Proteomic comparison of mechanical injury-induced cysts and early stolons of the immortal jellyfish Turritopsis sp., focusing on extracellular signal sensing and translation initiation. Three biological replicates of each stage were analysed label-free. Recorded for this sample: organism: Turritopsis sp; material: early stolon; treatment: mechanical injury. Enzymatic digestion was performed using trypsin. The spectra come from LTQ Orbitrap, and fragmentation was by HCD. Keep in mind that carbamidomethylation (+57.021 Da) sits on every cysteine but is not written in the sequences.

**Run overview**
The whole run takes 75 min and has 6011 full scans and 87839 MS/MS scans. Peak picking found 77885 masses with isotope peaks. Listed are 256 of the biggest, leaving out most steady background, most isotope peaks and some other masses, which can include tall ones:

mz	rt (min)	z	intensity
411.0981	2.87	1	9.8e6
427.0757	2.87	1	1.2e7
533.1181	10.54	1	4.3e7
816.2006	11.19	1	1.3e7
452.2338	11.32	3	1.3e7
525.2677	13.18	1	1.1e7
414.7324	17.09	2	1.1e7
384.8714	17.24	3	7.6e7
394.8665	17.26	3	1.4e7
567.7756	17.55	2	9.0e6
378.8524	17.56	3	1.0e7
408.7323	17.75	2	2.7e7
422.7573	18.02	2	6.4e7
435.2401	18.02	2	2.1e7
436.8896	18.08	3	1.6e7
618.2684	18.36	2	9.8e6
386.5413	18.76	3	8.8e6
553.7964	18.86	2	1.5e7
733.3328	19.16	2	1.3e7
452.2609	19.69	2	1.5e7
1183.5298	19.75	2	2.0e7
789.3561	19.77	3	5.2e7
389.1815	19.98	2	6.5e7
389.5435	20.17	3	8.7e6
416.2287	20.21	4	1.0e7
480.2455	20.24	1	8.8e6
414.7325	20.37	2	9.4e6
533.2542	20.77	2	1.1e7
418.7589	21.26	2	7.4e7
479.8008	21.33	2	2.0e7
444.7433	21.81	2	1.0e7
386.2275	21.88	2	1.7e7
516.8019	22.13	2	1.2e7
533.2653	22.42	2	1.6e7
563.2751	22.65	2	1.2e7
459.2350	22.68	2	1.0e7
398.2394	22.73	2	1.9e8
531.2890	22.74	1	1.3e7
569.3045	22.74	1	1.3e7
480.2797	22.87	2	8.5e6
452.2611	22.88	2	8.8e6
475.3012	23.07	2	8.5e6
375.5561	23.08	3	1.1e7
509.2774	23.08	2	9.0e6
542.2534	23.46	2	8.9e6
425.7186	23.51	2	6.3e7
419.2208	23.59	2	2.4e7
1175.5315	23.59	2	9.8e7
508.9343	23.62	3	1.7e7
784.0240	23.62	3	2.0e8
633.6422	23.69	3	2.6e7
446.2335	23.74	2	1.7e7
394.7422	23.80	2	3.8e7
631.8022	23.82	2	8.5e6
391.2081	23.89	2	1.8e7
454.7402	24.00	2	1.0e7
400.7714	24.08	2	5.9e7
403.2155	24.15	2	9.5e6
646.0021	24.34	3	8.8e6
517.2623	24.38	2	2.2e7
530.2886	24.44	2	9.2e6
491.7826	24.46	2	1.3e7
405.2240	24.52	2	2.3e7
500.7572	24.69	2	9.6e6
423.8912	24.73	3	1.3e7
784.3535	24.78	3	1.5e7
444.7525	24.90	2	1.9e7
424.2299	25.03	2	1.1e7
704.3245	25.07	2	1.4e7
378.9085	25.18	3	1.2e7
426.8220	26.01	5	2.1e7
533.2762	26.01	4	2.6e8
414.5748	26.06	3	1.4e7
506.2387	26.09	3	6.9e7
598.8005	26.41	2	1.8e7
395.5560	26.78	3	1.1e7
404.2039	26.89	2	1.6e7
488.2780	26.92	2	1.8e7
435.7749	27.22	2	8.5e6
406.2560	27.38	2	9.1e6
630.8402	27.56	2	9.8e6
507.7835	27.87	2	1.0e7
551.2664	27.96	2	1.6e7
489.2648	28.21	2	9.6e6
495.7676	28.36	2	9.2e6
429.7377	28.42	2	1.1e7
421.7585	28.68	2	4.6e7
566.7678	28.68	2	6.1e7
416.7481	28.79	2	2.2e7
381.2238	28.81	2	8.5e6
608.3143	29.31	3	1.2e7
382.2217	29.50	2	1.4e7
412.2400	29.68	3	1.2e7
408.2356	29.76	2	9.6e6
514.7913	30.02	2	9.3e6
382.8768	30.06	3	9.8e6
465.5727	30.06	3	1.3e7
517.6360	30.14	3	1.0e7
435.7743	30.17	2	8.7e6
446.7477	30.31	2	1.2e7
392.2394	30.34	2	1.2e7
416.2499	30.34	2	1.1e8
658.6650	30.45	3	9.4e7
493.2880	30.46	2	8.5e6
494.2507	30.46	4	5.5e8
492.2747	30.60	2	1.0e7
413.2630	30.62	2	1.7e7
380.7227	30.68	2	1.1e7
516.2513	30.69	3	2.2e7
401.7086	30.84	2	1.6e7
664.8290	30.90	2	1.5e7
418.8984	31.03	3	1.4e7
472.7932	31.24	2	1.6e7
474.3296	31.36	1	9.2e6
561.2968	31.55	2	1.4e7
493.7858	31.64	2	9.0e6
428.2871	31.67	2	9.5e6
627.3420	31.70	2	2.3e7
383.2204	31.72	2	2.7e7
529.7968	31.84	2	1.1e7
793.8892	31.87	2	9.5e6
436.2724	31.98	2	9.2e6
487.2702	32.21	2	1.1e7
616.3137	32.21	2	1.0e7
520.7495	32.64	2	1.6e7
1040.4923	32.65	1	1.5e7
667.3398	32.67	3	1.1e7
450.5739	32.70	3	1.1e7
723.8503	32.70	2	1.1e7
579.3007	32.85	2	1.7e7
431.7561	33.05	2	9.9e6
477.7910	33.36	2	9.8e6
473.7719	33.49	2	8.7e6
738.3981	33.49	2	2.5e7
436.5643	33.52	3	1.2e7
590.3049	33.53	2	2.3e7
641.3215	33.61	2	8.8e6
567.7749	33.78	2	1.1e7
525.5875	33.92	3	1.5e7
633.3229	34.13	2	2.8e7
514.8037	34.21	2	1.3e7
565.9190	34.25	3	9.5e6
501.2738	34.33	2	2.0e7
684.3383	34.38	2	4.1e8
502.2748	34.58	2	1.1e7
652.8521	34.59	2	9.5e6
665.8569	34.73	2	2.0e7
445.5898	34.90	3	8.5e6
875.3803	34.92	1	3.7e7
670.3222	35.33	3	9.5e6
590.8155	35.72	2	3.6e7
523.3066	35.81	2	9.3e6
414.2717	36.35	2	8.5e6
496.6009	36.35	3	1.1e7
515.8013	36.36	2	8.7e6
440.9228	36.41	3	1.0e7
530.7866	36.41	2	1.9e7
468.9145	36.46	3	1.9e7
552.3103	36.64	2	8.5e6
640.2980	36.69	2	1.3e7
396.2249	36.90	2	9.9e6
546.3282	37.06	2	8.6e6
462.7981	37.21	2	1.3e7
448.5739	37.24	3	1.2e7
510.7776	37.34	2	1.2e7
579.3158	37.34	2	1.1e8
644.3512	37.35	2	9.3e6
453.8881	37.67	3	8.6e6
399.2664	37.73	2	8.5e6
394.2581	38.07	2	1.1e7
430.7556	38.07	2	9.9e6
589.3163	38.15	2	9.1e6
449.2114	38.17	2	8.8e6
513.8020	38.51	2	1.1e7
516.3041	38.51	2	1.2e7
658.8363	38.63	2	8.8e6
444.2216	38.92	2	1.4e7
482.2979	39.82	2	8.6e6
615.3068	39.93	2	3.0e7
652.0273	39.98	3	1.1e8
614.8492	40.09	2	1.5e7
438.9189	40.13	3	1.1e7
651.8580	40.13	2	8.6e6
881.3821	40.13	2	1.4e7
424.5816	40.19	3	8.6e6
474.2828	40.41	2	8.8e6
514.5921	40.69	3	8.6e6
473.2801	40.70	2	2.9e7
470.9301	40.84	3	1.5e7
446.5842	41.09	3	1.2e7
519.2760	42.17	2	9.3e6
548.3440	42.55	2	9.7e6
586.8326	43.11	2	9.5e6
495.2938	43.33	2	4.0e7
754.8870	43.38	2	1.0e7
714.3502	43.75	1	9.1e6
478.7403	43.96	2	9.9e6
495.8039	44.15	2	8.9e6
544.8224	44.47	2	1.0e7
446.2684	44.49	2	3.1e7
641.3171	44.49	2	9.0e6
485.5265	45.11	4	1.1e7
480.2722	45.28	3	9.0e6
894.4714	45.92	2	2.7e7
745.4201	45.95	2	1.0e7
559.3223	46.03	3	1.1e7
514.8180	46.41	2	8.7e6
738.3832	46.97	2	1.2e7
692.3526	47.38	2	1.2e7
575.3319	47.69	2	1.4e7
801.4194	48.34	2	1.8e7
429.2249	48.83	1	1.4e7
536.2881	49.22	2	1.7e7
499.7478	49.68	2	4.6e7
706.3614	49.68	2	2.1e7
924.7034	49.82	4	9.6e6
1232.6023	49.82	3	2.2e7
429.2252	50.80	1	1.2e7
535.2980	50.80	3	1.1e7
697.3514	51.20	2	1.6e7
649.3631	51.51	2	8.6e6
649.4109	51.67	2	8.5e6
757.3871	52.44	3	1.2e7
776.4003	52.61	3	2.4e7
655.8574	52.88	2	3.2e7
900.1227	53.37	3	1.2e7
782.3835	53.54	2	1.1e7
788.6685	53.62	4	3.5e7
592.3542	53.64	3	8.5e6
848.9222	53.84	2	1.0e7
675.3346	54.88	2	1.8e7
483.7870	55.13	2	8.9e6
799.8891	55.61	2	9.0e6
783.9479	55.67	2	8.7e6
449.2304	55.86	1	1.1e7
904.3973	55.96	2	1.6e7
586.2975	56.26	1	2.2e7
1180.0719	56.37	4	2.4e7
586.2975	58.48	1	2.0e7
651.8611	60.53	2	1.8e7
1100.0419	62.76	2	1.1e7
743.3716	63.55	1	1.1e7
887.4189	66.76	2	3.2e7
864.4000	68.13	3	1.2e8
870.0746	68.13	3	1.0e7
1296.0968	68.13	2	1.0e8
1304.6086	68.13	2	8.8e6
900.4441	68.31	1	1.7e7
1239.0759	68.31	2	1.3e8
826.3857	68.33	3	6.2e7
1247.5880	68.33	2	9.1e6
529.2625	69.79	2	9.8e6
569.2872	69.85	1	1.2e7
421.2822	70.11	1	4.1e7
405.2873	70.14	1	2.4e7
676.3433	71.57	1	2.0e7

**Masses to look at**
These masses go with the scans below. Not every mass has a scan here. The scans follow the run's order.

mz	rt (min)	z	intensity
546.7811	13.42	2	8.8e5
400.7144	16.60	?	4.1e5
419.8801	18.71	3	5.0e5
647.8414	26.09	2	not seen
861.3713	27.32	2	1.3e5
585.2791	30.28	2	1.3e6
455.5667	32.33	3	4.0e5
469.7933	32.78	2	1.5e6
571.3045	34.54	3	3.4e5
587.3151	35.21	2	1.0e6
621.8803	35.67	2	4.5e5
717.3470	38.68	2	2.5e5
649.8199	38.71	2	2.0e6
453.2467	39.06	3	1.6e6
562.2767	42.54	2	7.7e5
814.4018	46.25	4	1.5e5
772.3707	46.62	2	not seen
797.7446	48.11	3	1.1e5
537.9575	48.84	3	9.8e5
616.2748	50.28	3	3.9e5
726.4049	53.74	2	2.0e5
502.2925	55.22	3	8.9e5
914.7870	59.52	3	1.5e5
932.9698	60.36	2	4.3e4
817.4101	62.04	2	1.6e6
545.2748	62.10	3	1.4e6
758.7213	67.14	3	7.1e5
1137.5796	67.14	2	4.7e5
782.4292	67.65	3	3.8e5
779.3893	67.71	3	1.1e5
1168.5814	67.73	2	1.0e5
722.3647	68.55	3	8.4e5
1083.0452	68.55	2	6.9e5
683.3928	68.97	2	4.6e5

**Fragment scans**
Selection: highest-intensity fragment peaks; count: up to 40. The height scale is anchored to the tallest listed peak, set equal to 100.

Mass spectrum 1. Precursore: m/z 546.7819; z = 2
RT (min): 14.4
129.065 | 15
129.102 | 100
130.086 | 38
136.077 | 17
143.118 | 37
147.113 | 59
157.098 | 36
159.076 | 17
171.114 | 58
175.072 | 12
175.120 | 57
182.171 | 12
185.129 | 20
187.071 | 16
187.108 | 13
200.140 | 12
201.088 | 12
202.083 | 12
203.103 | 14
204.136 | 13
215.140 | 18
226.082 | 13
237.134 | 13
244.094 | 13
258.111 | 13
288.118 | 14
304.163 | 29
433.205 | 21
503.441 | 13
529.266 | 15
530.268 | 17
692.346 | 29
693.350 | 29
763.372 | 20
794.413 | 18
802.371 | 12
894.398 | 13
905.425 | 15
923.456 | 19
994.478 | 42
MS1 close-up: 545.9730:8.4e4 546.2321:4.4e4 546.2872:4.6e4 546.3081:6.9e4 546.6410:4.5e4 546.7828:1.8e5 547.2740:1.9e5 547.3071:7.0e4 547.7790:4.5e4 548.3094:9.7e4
Matches: no reliable match

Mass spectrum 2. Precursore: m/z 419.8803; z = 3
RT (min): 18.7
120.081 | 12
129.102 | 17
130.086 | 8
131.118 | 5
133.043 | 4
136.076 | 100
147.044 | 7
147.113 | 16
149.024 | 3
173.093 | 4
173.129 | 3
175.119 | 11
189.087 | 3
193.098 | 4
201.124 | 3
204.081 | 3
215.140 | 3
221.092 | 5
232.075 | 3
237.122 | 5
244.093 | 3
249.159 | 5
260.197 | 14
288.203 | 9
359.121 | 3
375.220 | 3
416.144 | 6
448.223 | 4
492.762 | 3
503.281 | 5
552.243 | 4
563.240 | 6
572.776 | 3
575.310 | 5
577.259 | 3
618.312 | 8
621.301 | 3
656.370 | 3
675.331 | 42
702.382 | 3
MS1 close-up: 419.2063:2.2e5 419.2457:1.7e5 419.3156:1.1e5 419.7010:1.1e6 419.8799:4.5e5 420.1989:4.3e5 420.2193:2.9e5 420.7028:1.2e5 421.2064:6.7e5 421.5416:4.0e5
Matches: {"LCAEQTHLSAK": "90%"}
Assignments: 147.113 = y1, 656.370 = y6, 492.762 = y9²⁺, 572.776 = y10²⁺, 129.102 = y1-H2O, 130.086 = y1-NH3, 201.124 = y2-NH3, 133.043 = imm(C(cam))

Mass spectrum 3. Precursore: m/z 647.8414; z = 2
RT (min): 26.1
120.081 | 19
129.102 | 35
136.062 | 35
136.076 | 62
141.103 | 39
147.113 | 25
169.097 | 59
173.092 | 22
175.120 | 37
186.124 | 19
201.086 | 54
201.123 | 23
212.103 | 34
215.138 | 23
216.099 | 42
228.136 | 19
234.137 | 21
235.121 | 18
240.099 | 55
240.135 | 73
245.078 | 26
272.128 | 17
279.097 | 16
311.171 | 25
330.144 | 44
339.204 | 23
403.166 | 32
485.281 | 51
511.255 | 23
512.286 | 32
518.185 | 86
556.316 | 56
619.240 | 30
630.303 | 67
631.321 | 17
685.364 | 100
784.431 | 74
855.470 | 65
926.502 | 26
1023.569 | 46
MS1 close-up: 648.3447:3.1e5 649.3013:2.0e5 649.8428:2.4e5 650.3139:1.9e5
Matches: {"AEAPAAVEAPAAAR": "99%"}
Assignments: 175.120 = y1, 485.281 = y5, 556.316 = y6, 685.364 = y7, 784.431 = y8, 855.470 = y9, 926.502 = y10, 1023.569 = y11, 512.286 = y11²⁺, 201.086 = b2, 272.128 = b3, 511.255 = b6, 173.092 = a2, 240.135 = int(APA), 311.171 = int(APAA), 339.204 = int(PAAV)

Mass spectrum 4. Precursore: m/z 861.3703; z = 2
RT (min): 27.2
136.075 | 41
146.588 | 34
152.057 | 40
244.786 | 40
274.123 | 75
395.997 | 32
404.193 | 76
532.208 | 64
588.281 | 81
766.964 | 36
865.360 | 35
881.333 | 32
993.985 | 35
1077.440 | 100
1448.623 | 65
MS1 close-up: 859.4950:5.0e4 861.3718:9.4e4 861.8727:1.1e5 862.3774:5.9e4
Matches: {"ICEEINQCSPSPCK": "90%"}
Assignments: 404.193 = y3, 588.281 = y5, 1077.440 = y9, 1448.623 = y12, 274.123 = b2, 532.208 = b4

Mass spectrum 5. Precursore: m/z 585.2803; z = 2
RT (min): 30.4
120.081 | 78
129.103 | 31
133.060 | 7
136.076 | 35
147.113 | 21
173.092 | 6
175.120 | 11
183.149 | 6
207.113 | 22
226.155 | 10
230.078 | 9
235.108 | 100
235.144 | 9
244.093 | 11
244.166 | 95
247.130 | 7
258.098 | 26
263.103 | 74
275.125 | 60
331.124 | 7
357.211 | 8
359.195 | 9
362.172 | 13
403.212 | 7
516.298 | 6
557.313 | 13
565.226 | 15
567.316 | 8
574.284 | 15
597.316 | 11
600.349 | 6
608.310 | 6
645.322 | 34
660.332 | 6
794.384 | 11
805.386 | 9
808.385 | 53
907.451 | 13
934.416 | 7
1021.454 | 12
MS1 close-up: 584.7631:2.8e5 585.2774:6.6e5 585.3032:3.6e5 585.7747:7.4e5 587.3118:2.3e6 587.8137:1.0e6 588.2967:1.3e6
Matches: {"DFVYASQDPK": "99%"}
Assignments: 147.113 = y1, 244.166 = y2, 359.195 = y3, 574.284 = y5, 645.322 = y6, 808.385 = y7, 907.451 = y8, 263.103 = b2, 362.172 = b3, 129.103 = y1-H2O, 226.155 = y2-H2O, 235.108 = a2, 244.093 = int(QD), 331.124 = int(SQD), 120.081 = imm(F), 136.076 = imm(Y)

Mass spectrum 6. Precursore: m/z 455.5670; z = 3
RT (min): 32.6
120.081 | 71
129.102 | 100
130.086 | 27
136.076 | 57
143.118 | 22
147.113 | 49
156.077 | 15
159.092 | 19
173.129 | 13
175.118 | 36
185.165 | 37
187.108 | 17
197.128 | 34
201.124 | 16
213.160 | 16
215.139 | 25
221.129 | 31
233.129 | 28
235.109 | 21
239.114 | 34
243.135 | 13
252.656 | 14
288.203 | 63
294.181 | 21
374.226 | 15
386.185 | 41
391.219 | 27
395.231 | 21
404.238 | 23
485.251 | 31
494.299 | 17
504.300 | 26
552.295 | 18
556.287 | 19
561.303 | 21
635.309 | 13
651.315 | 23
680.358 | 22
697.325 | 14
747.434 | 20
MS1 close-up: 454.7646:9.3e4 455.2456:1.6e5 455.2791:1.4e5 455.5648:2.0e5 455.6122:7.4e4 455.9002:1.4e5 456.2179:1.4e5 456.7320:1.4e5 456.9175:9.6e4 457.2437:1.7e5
Matches: {"THFVAEGEVTFK": "99%"}
Assignments: 147.113 = y1, 294.181 = y2, 395.231 = y3, 494.299 = y4, 680.358 = y6, 239.114 = b2, 386.185 = b3, 485.251 = b4, 556.287 = b5, 129.102 = y1-H2O, 130.086 = y1-NH3, 120.081 = imm(F)

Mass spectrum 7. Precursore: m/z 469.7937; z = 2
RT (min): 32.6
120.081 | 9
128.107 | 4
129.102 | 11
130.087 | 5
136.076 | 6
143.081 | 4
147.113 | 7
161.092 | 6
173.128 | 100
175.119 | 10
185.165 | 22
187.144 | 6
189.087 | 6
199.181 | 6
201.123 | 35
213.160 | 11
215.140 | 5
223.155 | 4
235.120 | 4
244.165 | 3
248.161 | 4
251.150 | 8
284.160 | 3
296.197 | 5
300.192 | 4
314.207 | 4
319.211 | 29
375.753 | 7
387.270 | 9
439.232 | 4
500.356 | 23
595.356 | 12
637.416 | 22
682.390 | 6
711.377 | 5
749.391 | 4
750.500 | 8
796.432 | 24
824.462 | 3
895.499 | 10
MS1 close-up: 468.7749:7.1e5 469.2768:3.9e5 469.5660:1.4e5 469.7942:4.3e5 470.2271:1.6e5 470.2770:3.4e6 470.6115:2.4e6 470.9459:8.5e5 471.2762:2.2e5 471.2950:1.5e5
Matches: {"STLHLVLR": "60%", "STIHLVLR": "15%", "STLHLVIR": "15%"}
Assignments (best match): 175.119 = y1, 387.270 = y3, 500.356 = y4, 637.416 = y5, 319.211 = y5²⁺, 750.500 = y6, 375.753 = y6²⁺, 189.087 = b2, 439.232 = b4, 284.160 = b3-H2O, 161.092 = a2

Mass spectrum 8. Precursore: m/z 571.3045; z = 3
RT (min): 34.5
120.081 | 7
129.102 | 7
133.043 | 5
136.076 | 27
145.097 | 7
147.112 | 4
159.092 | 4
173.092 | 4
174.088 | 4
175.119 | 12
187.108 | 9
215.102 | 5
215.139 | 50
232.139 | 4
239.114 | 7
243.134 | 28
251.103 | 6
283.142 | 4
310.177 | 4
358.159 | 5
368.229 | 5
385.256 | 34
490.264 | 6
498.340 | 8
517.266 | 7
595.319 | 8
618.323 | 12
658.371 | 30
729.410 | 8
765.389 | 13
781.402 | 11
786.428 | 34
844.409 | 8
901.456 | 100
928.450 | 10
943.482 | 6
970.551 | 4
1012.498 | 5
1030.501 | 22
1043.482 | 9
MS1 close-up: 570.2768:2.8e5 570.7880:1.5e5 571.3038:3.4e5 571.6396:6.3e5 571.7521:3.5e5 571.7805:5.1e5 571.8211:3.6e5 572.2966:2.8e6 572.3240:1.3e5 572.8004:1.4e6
Matches: unassigned

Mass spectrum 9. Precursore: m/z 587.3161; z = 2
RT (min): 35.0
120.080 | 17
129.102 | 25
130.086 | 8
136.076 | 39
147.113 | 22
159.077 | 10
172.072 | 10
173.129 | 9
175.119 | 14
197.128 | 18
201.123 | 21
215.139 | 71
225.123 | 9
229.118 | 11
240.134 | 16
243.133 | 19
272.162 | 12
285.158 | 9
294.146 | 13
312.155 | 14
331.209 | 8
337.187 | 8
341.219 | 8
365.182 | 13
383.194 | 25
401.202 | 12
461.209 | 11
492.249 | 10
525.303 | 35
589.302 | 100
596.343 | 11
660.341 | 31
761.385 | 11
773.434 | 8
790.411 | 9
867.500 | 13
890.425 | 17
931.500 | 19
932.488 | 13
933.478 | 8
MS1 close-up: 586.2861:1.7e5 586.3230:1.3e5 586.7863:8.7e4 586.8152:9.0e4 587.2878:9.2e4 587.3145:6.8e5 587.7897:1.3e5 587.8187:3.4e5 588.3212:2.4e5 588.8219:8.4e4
Matches: {"EISALAPPTM[Oxidation]K": "99%"}
Assignments: 147.113 = y1, 294.146 = y2, 492.249 = y4, 589.302 = y5, 660.341 = y6, 773.434 = y7, 931.500 = y9, 243.133 = b2, 401.202 = b4, 129.102 = y1-H2O, 130.086 = y1-NH3, 525.303 = y5-CH4SO, 596.343 = y6-CH4SO, 225.123 = b2-H2O, 312.155 = b3-H2O, 383.194 = b4-H2O, 215.139 = a2, 159.077 = int(SA), 173.129 = int(IS-CO), 201.123 = int(IS), 272.162 = int(ISA)

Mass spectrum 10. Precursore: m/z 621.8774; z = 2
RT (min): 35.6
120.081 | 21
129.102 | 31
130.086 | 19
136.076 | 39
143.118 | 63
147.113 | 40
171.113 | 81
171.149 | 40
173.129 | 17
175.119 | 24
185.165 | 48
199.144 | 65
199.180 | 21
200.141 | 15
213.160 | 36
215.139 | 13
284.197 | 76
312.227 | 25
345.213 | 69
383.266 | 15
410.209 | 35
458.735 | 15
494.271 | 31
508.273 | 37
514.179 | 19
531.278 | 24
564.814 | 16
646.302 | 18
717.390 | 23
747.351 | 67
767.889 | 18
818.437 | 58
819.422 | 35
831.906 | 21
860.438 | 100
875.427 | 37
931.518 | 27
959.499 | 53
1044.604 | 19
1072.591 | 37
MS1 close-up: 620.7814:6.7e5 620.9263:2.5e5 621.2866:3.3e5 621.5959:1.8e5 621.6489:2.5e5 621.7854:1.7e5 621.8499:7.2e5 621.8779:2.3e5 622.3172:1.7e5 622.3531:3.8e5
Matches: {"VVIITGANTGIGK": "90%"}
Assignments: 147.113 = y1, 717.390 = y8, 818.437 = y9, 931.518 = y10, 1044.604 = y11, 199.144 = b2, 312.227 = b3, 129.102 = y1-H2O, 130.086 = y1-NH3, 171.149 = a2

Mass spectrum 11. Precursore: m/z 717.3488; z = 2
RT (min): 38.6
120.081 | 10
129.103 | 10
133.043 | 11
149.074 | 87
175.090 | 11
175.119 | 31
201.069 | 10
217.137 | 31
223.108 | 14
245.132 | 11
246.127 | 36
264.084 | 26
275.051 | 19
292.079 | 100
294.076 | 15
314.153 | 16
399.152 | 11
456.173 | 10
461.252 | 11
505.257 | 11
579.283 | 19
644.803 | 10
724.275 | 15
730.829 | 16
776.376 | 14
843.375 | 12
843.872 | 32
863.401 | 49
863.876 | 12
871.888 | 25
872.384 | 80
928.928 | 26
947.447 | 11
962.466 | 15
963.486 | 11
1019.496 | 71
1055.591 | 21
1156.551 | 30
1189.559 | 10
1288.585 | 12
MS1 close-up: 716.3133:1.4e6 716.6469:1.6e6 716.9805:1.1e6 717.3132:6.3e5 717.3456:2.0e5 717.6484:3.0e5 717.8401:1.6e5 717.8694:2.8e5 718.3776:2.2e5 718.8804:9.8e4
Matches: {"MLNQDEELWQK": "45%"}
Assignments: 461.252 = y3, 947.447 = y7, 1189.559 = y9, 245.132 = b2, 129.103 = y1-H2O, 217.137 = a2

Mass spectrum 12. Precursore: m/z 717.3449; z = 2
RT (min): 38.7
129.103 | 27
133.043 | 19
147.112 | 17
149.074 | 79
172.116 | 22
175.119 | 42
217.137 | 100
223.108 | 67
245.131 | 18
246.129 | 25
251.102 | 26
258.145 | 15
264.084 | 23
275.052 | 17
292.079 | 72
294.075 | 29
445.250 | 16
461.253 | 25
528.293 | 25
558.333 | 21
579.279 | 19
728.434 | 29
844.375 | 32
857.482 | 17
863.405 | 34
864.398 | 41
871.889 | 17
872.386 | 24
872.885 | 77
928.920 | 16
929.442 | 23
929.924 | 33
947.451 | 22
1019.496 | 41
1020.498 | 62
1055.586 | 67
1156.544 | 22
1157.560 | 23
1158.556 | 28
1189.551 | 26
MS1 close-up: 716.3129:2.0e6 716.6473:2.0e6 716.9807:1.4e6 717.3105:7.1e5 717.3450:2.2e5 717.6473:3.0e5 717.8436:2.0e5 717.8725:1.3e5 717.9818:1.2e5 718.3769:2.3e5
Matches: {"MLNQDEELWQK": "70%"}
Assignments: 147.112 = y1, 461.253 = y3, 947.451 = y7, 1189.551 = y9, 245.131 = b2, 129.103 = y1-H2O, 258.145 = y2-NH3, 929.442 = y7-H2O, 217.137 = a2

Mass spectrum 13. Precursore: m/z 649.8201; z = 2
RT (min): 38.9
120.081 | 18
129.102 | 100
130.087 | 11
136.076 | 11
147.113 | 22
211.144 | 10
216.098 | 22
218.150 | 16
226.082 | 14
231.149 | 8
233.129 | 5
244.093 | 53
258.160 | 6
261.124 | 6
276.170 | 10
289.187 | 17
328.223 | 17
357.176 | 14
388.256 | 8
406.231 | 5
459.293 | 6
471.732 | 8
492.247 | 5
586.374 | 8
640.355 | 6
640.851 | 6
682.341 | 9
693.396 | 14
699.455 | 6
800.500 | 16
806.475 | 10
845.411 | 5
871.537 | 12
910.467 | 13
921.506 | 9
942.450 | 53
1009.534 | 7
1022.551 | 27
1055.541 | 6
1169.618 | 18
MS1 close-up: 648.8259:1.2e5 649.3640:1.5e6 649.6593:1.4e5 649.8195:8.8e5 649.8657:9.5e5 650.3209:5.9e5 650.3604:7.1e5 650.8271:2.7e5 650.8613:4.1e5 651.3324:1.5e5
Matches: {"NEIPYFETSAK": "99%"}
Assignments: 147.113 = y1, 218.150 = y2, 406.231 = y4, 682.341 = y6, 845.411 = y7, 942.450 = y8, 471.732 = y8²⁺, 1055.541 = y9, 244.093 = b2, 357.176 = b3, 129.102 = y1-H2O, 130.087 = y1-NH3, 226.082 = b2-H2O, 216.098 = a2, 211.144 = int(IP), 233.129 = int(PY-CO), 261.124 = int(PY), 120.081 = imm(F), 136.076 = imm(Y)

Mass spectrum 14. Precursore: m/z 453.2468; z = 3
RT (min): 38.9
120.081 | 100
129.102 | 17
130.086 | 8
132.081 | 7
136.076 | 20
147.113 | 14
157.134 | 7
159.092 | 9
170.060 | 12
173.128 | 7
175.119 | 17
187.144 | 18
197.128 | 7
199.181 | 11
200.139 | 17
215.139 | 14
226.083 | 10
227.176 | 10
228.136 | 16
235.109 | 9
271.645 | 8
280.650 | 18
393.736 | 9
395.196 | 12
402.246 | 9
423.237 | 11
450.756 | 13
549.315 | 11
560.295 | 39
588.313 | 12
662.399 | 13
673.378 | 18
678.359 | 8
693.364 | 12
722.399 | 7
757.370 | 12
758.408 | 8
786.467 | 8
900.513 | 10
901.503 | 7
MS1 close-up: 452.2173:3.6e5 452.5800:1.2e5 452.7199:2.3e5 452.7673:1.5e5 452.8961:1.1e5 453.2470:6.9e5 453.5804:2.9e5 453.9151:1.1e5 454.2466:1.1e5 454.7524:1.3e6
Matches: {"ENTINLIHTFR": "99%"}
Assignments: 175.119 = y1, 423.237 = y3, 560.295 = y4, 280.650 = y4²⁺, 673.378 = y5, 786.467 = y6, 393.736 = y6²⁺, 900.513 = y7, 450.756 = y7²⁺, 271.645 = y4-H2O²⁺, 549.315 = y9-NH3²⁺, 226.083 = b2-H2O, 187.144 = int(TI-CO), 197.128 = int(TI-H2O), 199.181 = int(LI-CO), 200.139 = int(IN-CO), 215.139 = int(TI), 227.176 = int(LI), 228.136 = int(IN), 120.081 = imm(F)

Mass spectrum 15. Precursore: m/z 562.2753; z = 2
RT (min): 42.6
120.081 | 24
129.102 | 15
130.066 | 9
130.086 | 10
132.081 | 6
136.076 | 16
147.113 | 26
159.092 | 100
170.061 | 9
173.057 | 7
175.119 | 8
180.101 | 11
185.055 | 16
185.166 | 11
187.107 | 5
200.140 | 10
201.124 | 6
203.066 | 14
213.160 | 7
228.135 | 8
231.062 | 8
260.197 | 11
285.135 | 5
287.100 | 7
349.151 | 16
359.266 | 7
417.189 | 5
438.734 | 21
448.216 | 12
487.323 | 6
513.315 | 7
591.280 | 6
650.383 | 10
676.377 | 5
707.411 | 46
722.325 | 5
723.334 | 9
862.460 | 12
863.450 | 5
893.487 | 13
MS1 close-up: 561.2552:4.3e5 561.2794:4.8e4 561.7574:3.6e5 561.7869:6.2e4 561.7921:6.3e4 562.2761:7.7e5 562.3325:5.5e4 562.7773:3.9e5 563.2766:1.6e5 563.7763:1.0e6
Matches: {"DDWGYQVIK": "99%"}
Assignments: 147.113 = y1, 260.197 = y2, 359.266 = y3, 487.323 = y4, 650.383 = y5, 707.411 = y6, 893.487 = y7, 231.062 = b2, 129.102 = y1-H2O, 130.086 = y1-NH3, 438.734 = y7-NH3²⁺, 203.066 = a2, 185.166 = int(VI-CO), 200.140 = int(QV-CO), 213.160 = int(VI), 228.135 = int(QV), 349.151 = int(GYQ), 448.216 = int(GYQV), 136.076 = imm(Y), 159.092 = imm(W)

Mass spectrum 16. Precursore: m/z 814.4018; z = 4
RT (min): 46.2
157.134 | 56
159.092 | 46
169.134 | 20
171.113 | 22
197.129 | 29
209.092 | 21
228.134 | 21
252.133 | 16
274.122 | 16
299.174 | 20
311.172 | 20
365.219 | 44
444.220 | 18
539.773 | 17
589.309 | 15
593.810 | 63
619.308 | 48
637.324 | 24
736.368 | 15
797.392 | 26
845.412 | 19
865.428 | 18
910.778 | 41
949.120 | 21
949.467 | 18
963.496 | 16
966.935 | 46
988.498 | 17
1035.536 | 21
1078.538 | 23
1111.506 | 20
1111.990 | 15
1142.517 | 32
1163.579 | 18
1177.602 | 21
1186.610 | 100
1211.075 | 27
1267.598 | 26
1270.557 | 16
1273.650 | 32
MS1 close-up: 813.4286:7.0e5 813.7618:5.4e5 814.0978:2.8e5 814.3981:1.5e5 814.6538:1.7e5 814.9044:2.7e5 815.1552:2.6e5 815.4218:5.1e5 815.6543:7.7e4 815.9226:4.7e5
Matches: {"EPAINPVISICKPALDEHQTCGPYNQFR": "60%"}
Assignments: 1142.517 = y9, 1270.557 = y10, 966.935 = y16²⁺, 1211.075 = y20²⁺, 1267.598 = y21²⁺, 845.412 = y21³⁺, 910.778 = y23³⁺, 209.092 = b2-H2O, 1177.602 = b11-NH3, 299.174 = int(AIN), 311.172 = int(NPV)

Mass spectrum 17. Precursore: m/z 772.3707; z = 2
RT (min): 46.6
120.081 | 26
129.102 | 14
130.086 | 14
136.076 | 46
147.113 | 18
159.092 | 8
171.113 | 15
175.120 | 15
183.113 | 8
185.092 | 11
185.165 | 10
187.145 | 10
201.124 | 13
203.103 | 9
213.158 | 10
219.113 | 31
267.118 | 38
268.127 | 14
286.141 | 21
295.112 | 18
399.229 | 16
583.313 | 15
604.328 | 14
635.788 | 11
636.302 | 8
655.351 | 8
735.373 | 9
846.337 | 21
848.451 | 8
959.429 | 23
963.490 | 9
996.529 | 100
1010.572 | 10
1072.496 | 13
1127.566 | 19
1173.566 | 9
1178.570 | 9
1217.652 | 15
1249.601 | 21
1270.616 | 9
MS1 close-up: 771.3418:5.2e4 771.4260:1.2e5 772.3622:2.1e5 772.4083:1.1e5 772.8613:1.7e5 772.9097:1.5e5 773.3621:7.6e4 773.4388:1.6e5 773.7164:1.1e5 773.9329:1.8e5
Matches: {"YMATNDLMSELQK": "90%"}
Assignments: 147.113 = y1, 604.328 = y5, 735.373 = y6, 848.451 = y7, 963.490 = y8, 1178.570 = y10, 1249.601 = y11, 295.112 = b2, 129.102 = y1-H2O, 130.086 = y1-NH3, 267.118 = a2, 136.076 = imm(Y)

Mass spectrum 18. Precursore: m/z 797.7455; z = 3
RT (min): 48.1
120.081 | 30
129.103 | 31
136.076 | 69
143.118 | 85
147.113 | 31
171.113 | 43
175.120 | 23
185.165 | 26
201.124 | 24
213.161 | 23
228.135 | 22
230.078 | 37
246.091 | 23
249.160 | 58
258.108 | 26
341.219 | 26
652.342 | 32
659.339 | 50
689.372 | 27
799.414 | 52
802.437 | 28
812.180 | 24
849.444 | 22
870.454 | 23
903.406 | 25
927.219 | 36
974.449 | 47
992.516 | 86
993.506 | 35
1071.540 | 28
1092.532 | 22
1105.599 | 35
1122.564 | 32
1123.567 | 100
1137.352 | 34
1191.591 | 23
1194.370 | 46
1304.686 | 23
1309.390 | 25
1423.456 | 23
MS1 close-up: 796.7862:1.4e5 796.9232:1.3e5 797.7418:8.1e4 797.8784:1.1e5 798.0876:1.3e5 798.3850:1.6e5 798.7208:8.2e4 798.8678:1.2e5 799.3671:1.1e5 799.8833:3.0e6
Matches: {"IHEIAGEVNEVLLAEDPEANTK": "90%"}
Assignments: 147.113 = y1, 659.339 = y6, 903.406 = y8, 974.449 = y9, 849.444 = b8, 1092.532 = b10, 1191.591 = b11, 1304.686 = b12, 129.103 = y1-H2O

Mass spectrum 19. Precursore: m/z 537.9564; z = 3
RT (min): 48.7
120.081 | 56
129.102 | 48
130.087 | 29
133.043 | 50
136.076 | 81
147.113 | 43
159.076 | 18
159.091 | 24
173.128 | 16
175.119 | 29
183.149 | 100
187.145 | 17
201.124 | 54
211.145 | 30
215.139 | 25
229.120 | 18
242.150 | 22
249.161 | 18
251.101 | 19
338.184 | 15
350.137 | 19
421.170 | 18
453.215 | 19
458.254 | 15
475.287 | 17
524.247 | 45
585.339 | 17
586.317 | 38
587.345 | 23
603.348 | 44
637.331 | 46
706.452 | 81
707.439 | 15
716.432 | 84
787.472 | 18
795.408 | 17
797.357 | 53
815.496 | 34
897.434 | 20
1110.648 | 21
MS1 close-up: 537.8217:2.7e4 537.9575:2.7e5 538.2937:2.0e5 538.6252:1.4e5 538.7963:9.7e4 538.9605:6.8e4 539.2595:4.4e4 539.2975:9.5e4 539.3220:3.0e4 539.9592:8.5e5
Matches: {"SLHDALCVLQQTVK": "99%"}
Assignments: 147.113 = y1, 475.287 = y4, 603.348 = y5, 716.432 = y6, 815.496 = y7, 201.124 = b2, 338.184 = b3, 453.215 = b4, 524.247 = b5, 637.331 = b6, 797.357 = b7, 129.102 = y1-H2O, 130.087 = y1-NH3, 585.339 = y5-H2O, 586.317 = y5-NH3, 173.128 = a2, 242.150 = int(LQ), 133.043 = imm(C(cam))

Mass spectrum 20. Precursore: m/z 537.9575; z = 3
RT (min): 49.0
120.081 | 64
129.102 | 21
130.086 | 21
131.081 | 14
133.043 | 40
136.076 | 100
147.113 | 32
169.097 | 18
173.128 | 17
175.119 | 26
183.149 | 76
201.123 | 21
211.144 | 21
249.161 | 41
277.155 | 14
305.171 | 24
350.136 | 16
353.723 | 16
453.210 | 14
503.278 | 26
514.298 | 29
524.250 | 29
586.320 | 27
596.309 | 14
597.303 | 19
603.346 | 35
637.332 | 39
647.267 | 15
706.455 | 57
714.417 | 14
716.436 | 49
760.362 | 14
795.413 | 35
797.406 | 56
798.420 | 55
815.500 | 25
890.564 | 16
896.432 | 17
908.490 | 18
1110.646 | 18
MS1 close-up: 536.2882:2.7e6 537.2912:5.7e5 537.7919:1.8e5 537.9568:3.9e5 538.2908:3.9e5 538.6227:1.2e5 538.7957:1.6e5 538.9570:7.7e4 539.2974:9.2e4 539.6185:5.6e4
Same precursor as scan 19 and at about the same time. Recurring here: scan 19's b2, b4, b5, b6, y1, y5, y6 and y7.
Matches: {"SLHDALCVLQQTVK": "99%"}
Assignments: 147.113 = y1, 603.346 = y5, 716.436 = y6, 815.500 = y7, 201.123 = b2, 453.210 = b4, 524.250 = b5, 637.332 = b6, 896.432 = b8, 129.102 = y1-H2O, 130.086 = y1-NH3, 586.320 = y5-NH3, 173.128 = a2, 133.043 = imm(C(cam))

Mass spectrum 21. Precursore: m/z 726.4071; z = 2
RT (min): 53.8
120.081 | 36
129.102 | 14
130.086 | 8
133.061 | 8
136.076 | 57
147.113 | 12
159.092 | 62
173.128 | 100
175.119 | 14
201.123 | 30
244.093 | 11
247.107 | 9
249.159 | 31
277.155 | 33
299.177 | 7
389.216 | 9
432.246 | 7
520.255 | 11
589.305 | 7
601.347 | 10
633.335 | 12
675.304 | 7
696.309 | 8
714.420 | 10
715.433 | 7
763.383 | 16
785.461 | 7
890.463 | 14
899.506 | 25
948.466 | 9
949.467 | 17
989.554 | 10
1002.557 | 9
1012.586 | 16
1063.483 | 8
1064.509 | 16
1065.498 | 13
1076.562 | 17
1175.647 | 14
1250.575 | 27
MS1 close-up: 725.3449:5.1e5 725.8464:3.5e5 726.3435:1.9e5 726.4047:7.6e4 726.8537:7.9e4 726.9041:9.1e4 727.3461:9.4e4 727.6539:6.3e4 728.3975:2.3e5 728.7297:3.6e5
Matches: {"YLYLNAIANQLR": "99%"}
Assignments: 175.119 = y1, 601.347 = y5, 714.420 = y6, 785.461 = y7, 899.506 = y8, 1012.586 = y9, 1175.647 = y10, 277.155 = b2, 249.159 = a2, 136.076 = imm(Y)

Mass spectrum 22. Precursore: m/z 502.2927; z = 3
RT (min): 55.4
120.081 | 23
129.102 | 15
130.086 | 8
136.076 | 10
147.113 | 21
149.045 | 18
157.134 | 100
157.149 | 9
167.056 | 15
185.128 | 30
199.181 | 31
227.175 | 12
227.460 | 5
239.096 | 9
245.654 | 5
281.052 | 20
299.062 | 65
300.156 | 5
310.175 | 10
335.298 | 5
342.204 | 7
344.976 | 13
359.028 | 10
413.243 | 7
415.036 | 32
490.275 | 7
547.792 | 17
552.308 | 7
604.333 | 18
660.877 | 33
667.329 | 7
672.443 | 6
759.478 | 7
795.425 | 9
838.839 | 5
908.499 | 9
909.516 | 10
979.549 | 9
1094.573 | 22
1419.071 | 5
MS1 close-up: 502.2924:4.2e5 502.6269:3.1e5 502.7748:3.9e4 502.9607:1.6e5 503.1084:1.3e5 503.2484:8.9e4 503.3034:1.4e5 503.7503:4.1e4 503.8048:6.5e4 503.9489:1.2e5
Matches: {"AILLDWLMFIAAK": "90%"}
Assignments: 147.113 = y1, 979.549 = y8, 490.275 = y8²⁺, 1094.573 = y9, 547.792 = y9²⁺, 604.333 = y10²⁺, 660.877 = y11²⁺, 185.128 = b2, 129.102 = y1-H2O, 130.086 = y1-NH3, 157.134 = a2, 199.181 = int(IL-CO), 227.175 = int(IL), 342.204 = int(LLD), 120.081 = imm(F)

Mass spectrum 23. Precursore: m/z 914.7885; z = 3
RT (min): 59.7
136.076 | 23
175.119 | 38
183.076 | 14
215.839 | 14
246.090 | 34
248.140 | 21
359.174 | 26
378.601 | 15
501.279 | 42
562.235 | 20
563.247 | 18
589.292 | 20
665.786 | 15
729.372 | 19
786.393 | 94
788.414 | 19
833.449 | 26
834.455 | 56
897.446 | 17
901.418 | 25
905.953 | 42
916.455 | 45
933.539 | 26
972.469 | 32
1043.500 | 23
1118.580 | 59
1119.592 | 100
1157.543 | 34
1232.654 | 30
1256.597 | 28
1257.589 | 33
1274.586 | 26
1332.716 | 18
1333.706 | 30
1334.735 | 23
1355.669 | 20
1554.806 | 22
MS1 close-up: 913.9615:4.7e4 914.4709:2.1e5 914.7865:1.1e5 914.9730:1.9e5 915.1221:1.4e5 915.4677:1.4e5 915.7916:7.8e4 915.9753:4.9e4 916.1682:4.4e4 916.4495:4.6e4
Matches: {"NMITGAAQMDGAILVVAAT[Dehydrated]DGQMPQTR": "40%"}
Assignments: 175.119 = y1, 501.279 = y4, 1157.543 = y11, 1256.597 = y12, 1355.669 = y13, 246.090 = b2, 359.174 = b3, 1274.586 = b13

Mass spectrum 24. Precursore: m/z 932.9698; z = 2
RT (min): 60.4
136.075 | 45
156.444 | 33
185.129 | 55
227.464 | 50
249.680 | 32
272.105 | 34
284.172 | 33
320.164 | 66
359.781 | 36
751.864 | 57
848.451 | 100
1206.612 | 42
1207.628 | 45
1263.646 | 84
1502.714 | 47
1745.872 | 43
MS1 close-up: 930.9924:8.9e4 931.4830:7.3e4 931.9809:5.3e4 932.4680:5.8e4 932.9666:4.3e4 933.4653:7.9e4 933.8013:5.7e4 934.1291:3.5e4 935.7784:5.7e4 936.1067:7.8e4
Matches: {"LAETWGPNFPIFGDATK selected as M+1": "90%"}
Assignments: 848.451 = y8, 1206.612 = y11, 1263.646 = y12, 185.129 = b2

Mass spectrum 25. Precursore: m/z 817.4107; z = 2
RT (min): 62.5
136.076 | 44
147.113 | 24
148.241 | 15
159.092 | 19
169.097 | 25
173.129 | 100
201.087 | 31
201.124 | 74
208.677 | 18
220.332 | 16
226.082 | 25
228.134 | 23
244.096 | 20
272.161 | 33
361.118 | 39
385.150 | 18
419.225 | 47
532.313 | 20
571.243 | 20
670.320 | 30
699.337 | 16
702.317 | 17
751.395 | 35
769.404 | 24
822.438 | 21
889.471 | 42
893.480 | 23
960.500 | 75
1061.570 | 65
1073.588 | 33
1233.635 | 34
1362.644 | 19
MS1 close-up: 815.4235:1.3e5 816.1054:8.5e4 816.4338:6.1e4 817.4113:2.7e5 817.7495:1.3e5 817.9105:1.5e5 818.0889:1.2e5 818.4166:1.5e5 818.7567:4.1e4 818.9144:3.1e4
Matches: {"SIAECLADELINASK": "99%"}
Assignments: 147.113 = y1, 419.225 = y4, 532.313 = y5, 889.471 = y8, 960.500 = y9, 1073.588 = y10, 1362.644 = y12, 201.124 = b2, 272.161 = b3, 173.129 = a2, 201.087 = int(AE), 228.134 = int(IN), 361.118 = int(AEC)

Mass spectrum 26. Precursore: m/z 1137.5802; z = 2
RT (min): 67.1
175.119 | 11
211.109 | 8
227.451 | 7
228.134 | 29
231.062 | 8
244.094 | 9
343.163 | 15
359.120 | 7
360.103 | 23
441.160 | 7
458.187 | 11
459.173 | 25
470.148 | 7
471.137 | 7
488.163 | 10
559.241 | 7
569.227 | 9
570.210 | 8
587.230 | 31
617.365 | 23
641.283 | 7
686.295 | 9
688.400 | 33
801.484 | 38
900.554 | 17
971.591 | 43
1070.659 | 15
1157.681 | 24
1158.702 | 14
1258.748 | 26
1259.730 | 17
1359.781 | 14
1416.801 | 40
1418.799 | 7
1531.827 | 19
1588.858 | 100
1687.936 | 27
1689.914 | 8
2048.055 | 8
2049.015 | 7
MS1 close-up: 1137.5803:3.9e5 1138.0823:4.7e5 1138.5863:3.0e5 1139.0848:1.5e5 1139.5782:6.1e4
Matches: {"VQDDEVGDGTTSVAVLASELLR": "99%"}
Assignments: 175.119 = y1, 617.365 = y5, 688.400 = y6, 801.484 = y7, 900.554 = y8, 971.591 = y9, 1070.659 = y10, 1157.681 = y11, 1258.748 = y12, 1359.781 = y13, 1416.801 = y14, 1531.827 = y15, 1588.858 = y16, 1687.936 = y17, 228.134 = b2, 343.163 = b3, 458.187 = b4, 587.230 = b5, 686.295 = b6, 211.109 = b2-NH3, 441.160 = b4-NH3, 569.227 = b5-H2O, 570.210 = b5-NH3, 559.241 = a5, 231.062 = int(DD), 244.094 = int(QD), 359.120 = int(QDD), 360.103 = int(DDE), 459.173 = int(DDEV), 488.163 = int(QDDE)

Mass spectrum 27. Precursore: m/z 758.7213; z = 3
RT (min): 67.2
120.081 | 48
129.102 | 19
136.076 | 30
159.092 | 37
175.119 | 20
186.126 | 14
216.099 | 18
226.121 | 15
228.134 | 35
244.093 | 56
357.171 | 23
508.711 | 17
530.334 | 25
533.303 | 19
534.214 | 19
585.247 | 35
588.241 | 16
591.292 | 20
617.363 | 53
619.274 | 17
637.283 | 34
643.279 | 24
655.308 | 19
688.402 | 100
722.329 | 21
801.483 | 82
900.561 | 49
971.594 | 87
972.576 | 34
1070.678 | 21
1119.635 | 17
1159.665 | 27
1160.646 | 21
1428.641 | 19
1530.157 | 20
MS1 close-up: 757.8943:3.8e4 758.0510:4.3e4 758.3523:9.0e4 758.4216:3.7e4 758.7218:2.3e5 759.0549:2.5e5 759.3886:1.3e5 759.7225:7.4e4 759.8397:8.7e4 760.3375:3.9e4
The same neutral mass as scan 26, in a different charge state and at about the same time. Recurring here: scan 26's b2, y1, y5, y6, y7, y8, y9 and y10.
Matches: {"VQDDEVGDGTTSVAVLASELLR": "90%"}
Assignments: 175.119 = y1, 530.334 = y4, 617.363 = y5, 688.402 = y6, 801.483 = y7, 900.561 = y8, 971.594 = y9, 1070.678 = y10, 228.134 = b2, 216.099 = int(QD-CO), 244.093 = int(QD)

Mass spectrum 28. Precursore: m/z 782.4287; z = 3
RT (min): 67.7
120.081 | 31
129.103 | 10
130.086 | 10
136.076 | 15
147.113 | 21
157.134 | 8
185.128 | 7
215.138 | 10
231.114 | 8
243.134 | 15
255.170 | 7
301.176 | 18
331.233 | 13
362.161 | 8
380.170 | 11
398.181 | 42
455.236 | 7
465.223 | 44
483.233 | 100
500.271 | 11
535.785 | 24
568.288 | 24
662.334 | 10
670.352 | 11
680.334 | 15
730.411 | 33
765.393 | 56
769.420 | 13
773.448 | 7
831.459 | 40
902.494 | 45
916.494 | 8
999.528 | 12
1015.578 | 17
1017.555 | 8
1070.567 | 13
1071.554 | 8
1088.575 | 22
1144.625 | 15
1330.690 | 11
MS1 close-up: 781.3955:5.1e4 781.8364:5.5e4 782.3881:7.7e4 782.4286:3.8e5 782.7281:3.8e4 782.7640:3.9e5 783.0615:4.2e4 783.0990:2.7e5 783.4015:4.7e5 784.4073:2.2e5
Matches: no confident match

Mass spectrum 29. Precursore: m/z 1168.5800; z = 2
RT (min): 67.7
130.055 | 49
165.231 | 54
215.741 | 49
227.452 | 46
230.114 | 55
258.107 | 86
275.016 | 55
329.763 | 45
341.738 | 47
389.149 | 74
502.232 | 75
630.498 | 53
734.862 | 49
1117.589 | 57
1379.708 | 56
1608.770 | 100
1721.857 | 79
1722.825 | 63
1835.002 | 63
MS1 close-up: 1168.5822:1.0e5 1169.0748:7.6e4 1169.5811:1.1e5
Matches: {"AADMILLDDNFASIVTGVEEGR": "90%"}
Assignments: 1117.589 = y11, 1608.770 = y15, 1721.857 = y16, 258.107 = b3, 389.149 = b4, 502.232 = b5, 230.114 = a3

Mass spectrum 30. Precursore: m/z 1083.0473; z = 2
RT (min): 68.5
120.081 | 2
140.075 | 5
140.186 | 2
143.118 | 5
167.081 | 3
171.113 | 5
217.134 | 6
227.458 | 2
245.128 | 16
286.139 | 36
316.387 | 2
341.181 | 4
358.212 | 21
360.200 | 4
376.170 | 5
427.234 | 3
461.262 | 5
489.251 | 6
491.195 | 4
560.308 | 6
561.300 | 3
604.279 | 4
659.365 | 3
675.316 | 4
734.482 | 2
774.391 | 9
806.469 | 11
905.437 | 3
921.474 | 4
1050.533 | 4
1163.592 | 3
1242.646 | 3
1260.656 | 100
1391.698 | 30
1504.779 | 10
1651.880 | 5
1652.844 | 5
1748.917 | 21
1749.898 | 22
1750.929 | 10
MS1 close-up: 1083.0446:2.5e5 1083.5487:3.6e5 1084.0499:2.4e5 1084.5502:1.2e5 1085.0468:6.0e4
Matches: {"AVDMPFLMPIEDVFSIQGR": "99%"}
Assignments: 360.200 = y3, 560.308 = y5, 921.474 = y8, 1050.533 = y9, 1163.592 = y10, 1260.656 = y11, 1391.698 = y12, 1504.779 = y13, 1651.880 = y14, 1748.917 = y15, 171.113 = b2, 286.139 = b3, 774.391 = b7, 905.437 = b8, 1242.646 = y11-H2O, 143.118 = a2, 217.134 = int(PF-CO), 245.128 = int(PF), 358.212 = int(PFL), 376.170 = int(MPF), 489.251 = int(MPFL), 491.195 = int(DMPF), 120.081 = imm(F)

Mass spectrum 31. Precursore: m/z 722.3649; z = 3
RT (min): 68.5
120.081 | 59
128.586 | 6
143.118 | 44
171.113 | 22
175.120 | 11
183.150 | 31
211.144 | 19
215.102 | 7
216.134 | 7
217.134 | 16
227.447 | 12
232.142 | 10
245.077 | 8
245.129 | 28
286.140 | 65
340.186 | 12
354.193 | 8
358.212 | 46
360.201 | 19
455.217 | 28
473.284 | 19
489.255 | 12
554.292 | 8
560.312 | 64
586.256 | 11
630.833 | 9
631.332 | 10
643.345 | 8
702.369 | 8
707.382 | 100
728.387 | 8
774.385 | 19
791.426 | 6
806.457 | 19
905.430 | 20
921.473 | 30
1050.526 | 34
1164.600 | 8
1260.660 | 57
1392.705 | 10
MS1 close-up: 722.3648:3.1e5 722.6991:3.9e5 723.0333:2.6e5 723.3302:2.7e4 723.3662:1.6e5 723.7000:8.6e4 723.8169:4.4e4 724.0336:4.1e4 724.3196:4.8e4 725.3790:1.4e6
The same neutral mass as scan 30, in a different charge state and at about the same time. Shared peaks include scan 30's b3, b7, b8, y3, y5, y8, y9 and y11.
Matches: {"AVDMPFLMPIEDVFSIQGR": "99%"}
Assignments: 175.120 = y1, 232.142 = y2, 360.201 = y3, 473.284 = y4, 560.312 = y5, 707.382 = y6, 354.193 = y6²⁺, 806.457 = y7, 921.473 = y8, 1050.526 = y9, 1260.660 = y11, 630.833 = y11²⁺, 171.113 = b2, 286.140 = b3, 774.385 = b7, 905.430 = b8, 143.118 = a2, 183.150 = int(PI-CO), 211.144 = int(PI), 215.102 = int(VD), 217.134 = int(PF-CO), 245.077 = int(ED), 245.129 = int(PF), 340.186 = int(PIE), 358.212 = int(PFL), 455.217 = int(PIED), 489.255 = int(MPFL), 120.081 = imm(F), 631.332 = y11²⁺ M+1

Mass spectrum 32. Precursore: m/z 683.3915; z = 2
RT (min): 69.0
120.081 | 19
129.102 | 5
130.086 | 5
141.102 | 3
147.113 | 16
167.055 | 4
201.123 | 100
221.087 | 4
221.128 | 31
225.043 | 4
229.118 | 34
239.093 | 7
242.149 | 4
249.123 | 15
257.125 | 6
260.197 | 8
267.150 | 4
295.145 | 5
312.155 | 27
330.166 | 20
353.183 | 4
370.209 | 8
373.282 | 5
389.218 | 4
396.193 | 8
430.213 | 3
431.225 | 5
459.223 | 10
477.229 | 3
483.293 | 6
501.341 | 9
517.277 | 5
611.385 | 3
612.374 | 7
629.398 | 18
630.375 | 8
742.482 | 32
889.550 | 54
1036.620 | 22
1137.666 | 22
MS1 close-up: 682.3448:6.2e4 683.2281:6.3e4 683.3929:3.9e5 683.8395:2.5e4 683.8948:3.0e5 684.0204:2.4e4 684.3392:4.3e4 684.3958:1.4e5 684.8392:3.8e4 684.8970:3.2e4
Matches: {"DITFFIQQLLK": "99%"}
Assignments: 147.113 = y1, 260.197 = y2, 373.282 = y3, 501.341 = y4, 629.398 = y5, 742.482 = y6, 889.550 = y7, 1036.620 = y8, 1137.666 = y9, 229.118 = b2, 330.166 = b3, 477.229 = b4, 129.102 = y1-H2O, 130.086 = y1-NH3, 612.374 = y5-NH3, 312.155 = b3-H2O, 459.223 = b4-H2O, 201.123 = a2, 221.128 = int(TF-CO), 242.149 = int(IQ), 249.123 = int(TF), 257.125 = int(QQ), 267.150 = int(FF-CO), 295.145 = int(FF), 370.209 = int(IQQ), 389.218 = int(FIQ), 396.193 = int(TFF), 483.293 = int(IQQL), 517.277 = int(FIQQ), 120.081 = imm(F)

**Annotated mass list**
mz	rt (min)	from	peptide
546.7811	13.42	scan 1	unassigned
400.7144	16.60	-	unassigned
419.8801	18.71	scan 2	LCAEQTHLSAK
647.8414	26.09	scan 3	AEAPAAVEAPAAAR
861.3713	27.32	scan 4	ICEEINQCSPSPCK
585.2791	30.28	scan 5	DFVYASQDPK
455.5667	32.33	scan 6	THFVAEGEVTFK
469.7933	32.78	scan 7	STLHLVLR (I or L uncertain)
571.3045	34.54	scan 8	unassigned
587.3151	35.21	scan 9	EISALAPPTM[Oxidation]K
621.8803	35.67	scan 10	VVIITGANTGIGK
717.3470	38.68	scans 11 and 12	MLNQDEELWQK (uncertain)
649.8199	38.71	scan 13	NEIPYFETSAK
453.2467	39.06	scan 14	ENTINLIHTFR
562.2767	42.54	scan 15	DDWGYQVIK
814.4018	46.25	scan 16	EPAINPVISICKPALDEHQTCGPYNQFR (uncertain)
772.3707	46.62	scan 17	YMATNDLMSELQK
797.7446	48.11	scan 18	IHEIAGEVNEVLLAEDPEANTK
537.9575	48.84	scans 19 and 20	SLHDALCVLQQTVK
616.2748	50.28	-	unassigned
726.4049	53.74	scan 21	YLYLNAIANQLR
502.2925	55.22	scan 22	AILLDWLMFIAAK
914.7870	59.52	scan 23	NMITGAAQMDGAILVVAAT[Dehydrated]DGQMPQTR (only a guess)
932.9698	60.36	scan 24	LAETWGPNFPIFGDATK selected as M+1
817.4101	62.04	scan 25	SIAECLADELINASK
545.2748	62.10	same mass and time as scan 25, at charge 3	SIAECLADELINASK
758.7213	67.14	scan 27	VQDDEVGDGTTSVAVLASELLR
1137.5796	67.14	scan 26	VQDDEVGDGTTSVAVLASELLR
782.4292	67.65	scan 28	unassigned
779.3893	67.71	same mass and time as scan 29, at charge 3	AADMILLDDNFASIVTGVEEGR
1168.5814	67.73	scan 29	AADMILLDDNFASIVTGVEEGR
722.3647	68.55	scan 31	AVDMPFLMPIEDVFSIQGR
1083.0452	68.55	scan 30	AVDMPFLMPIEDVFSIQGR
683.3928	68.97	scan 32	DITFFIQQLLK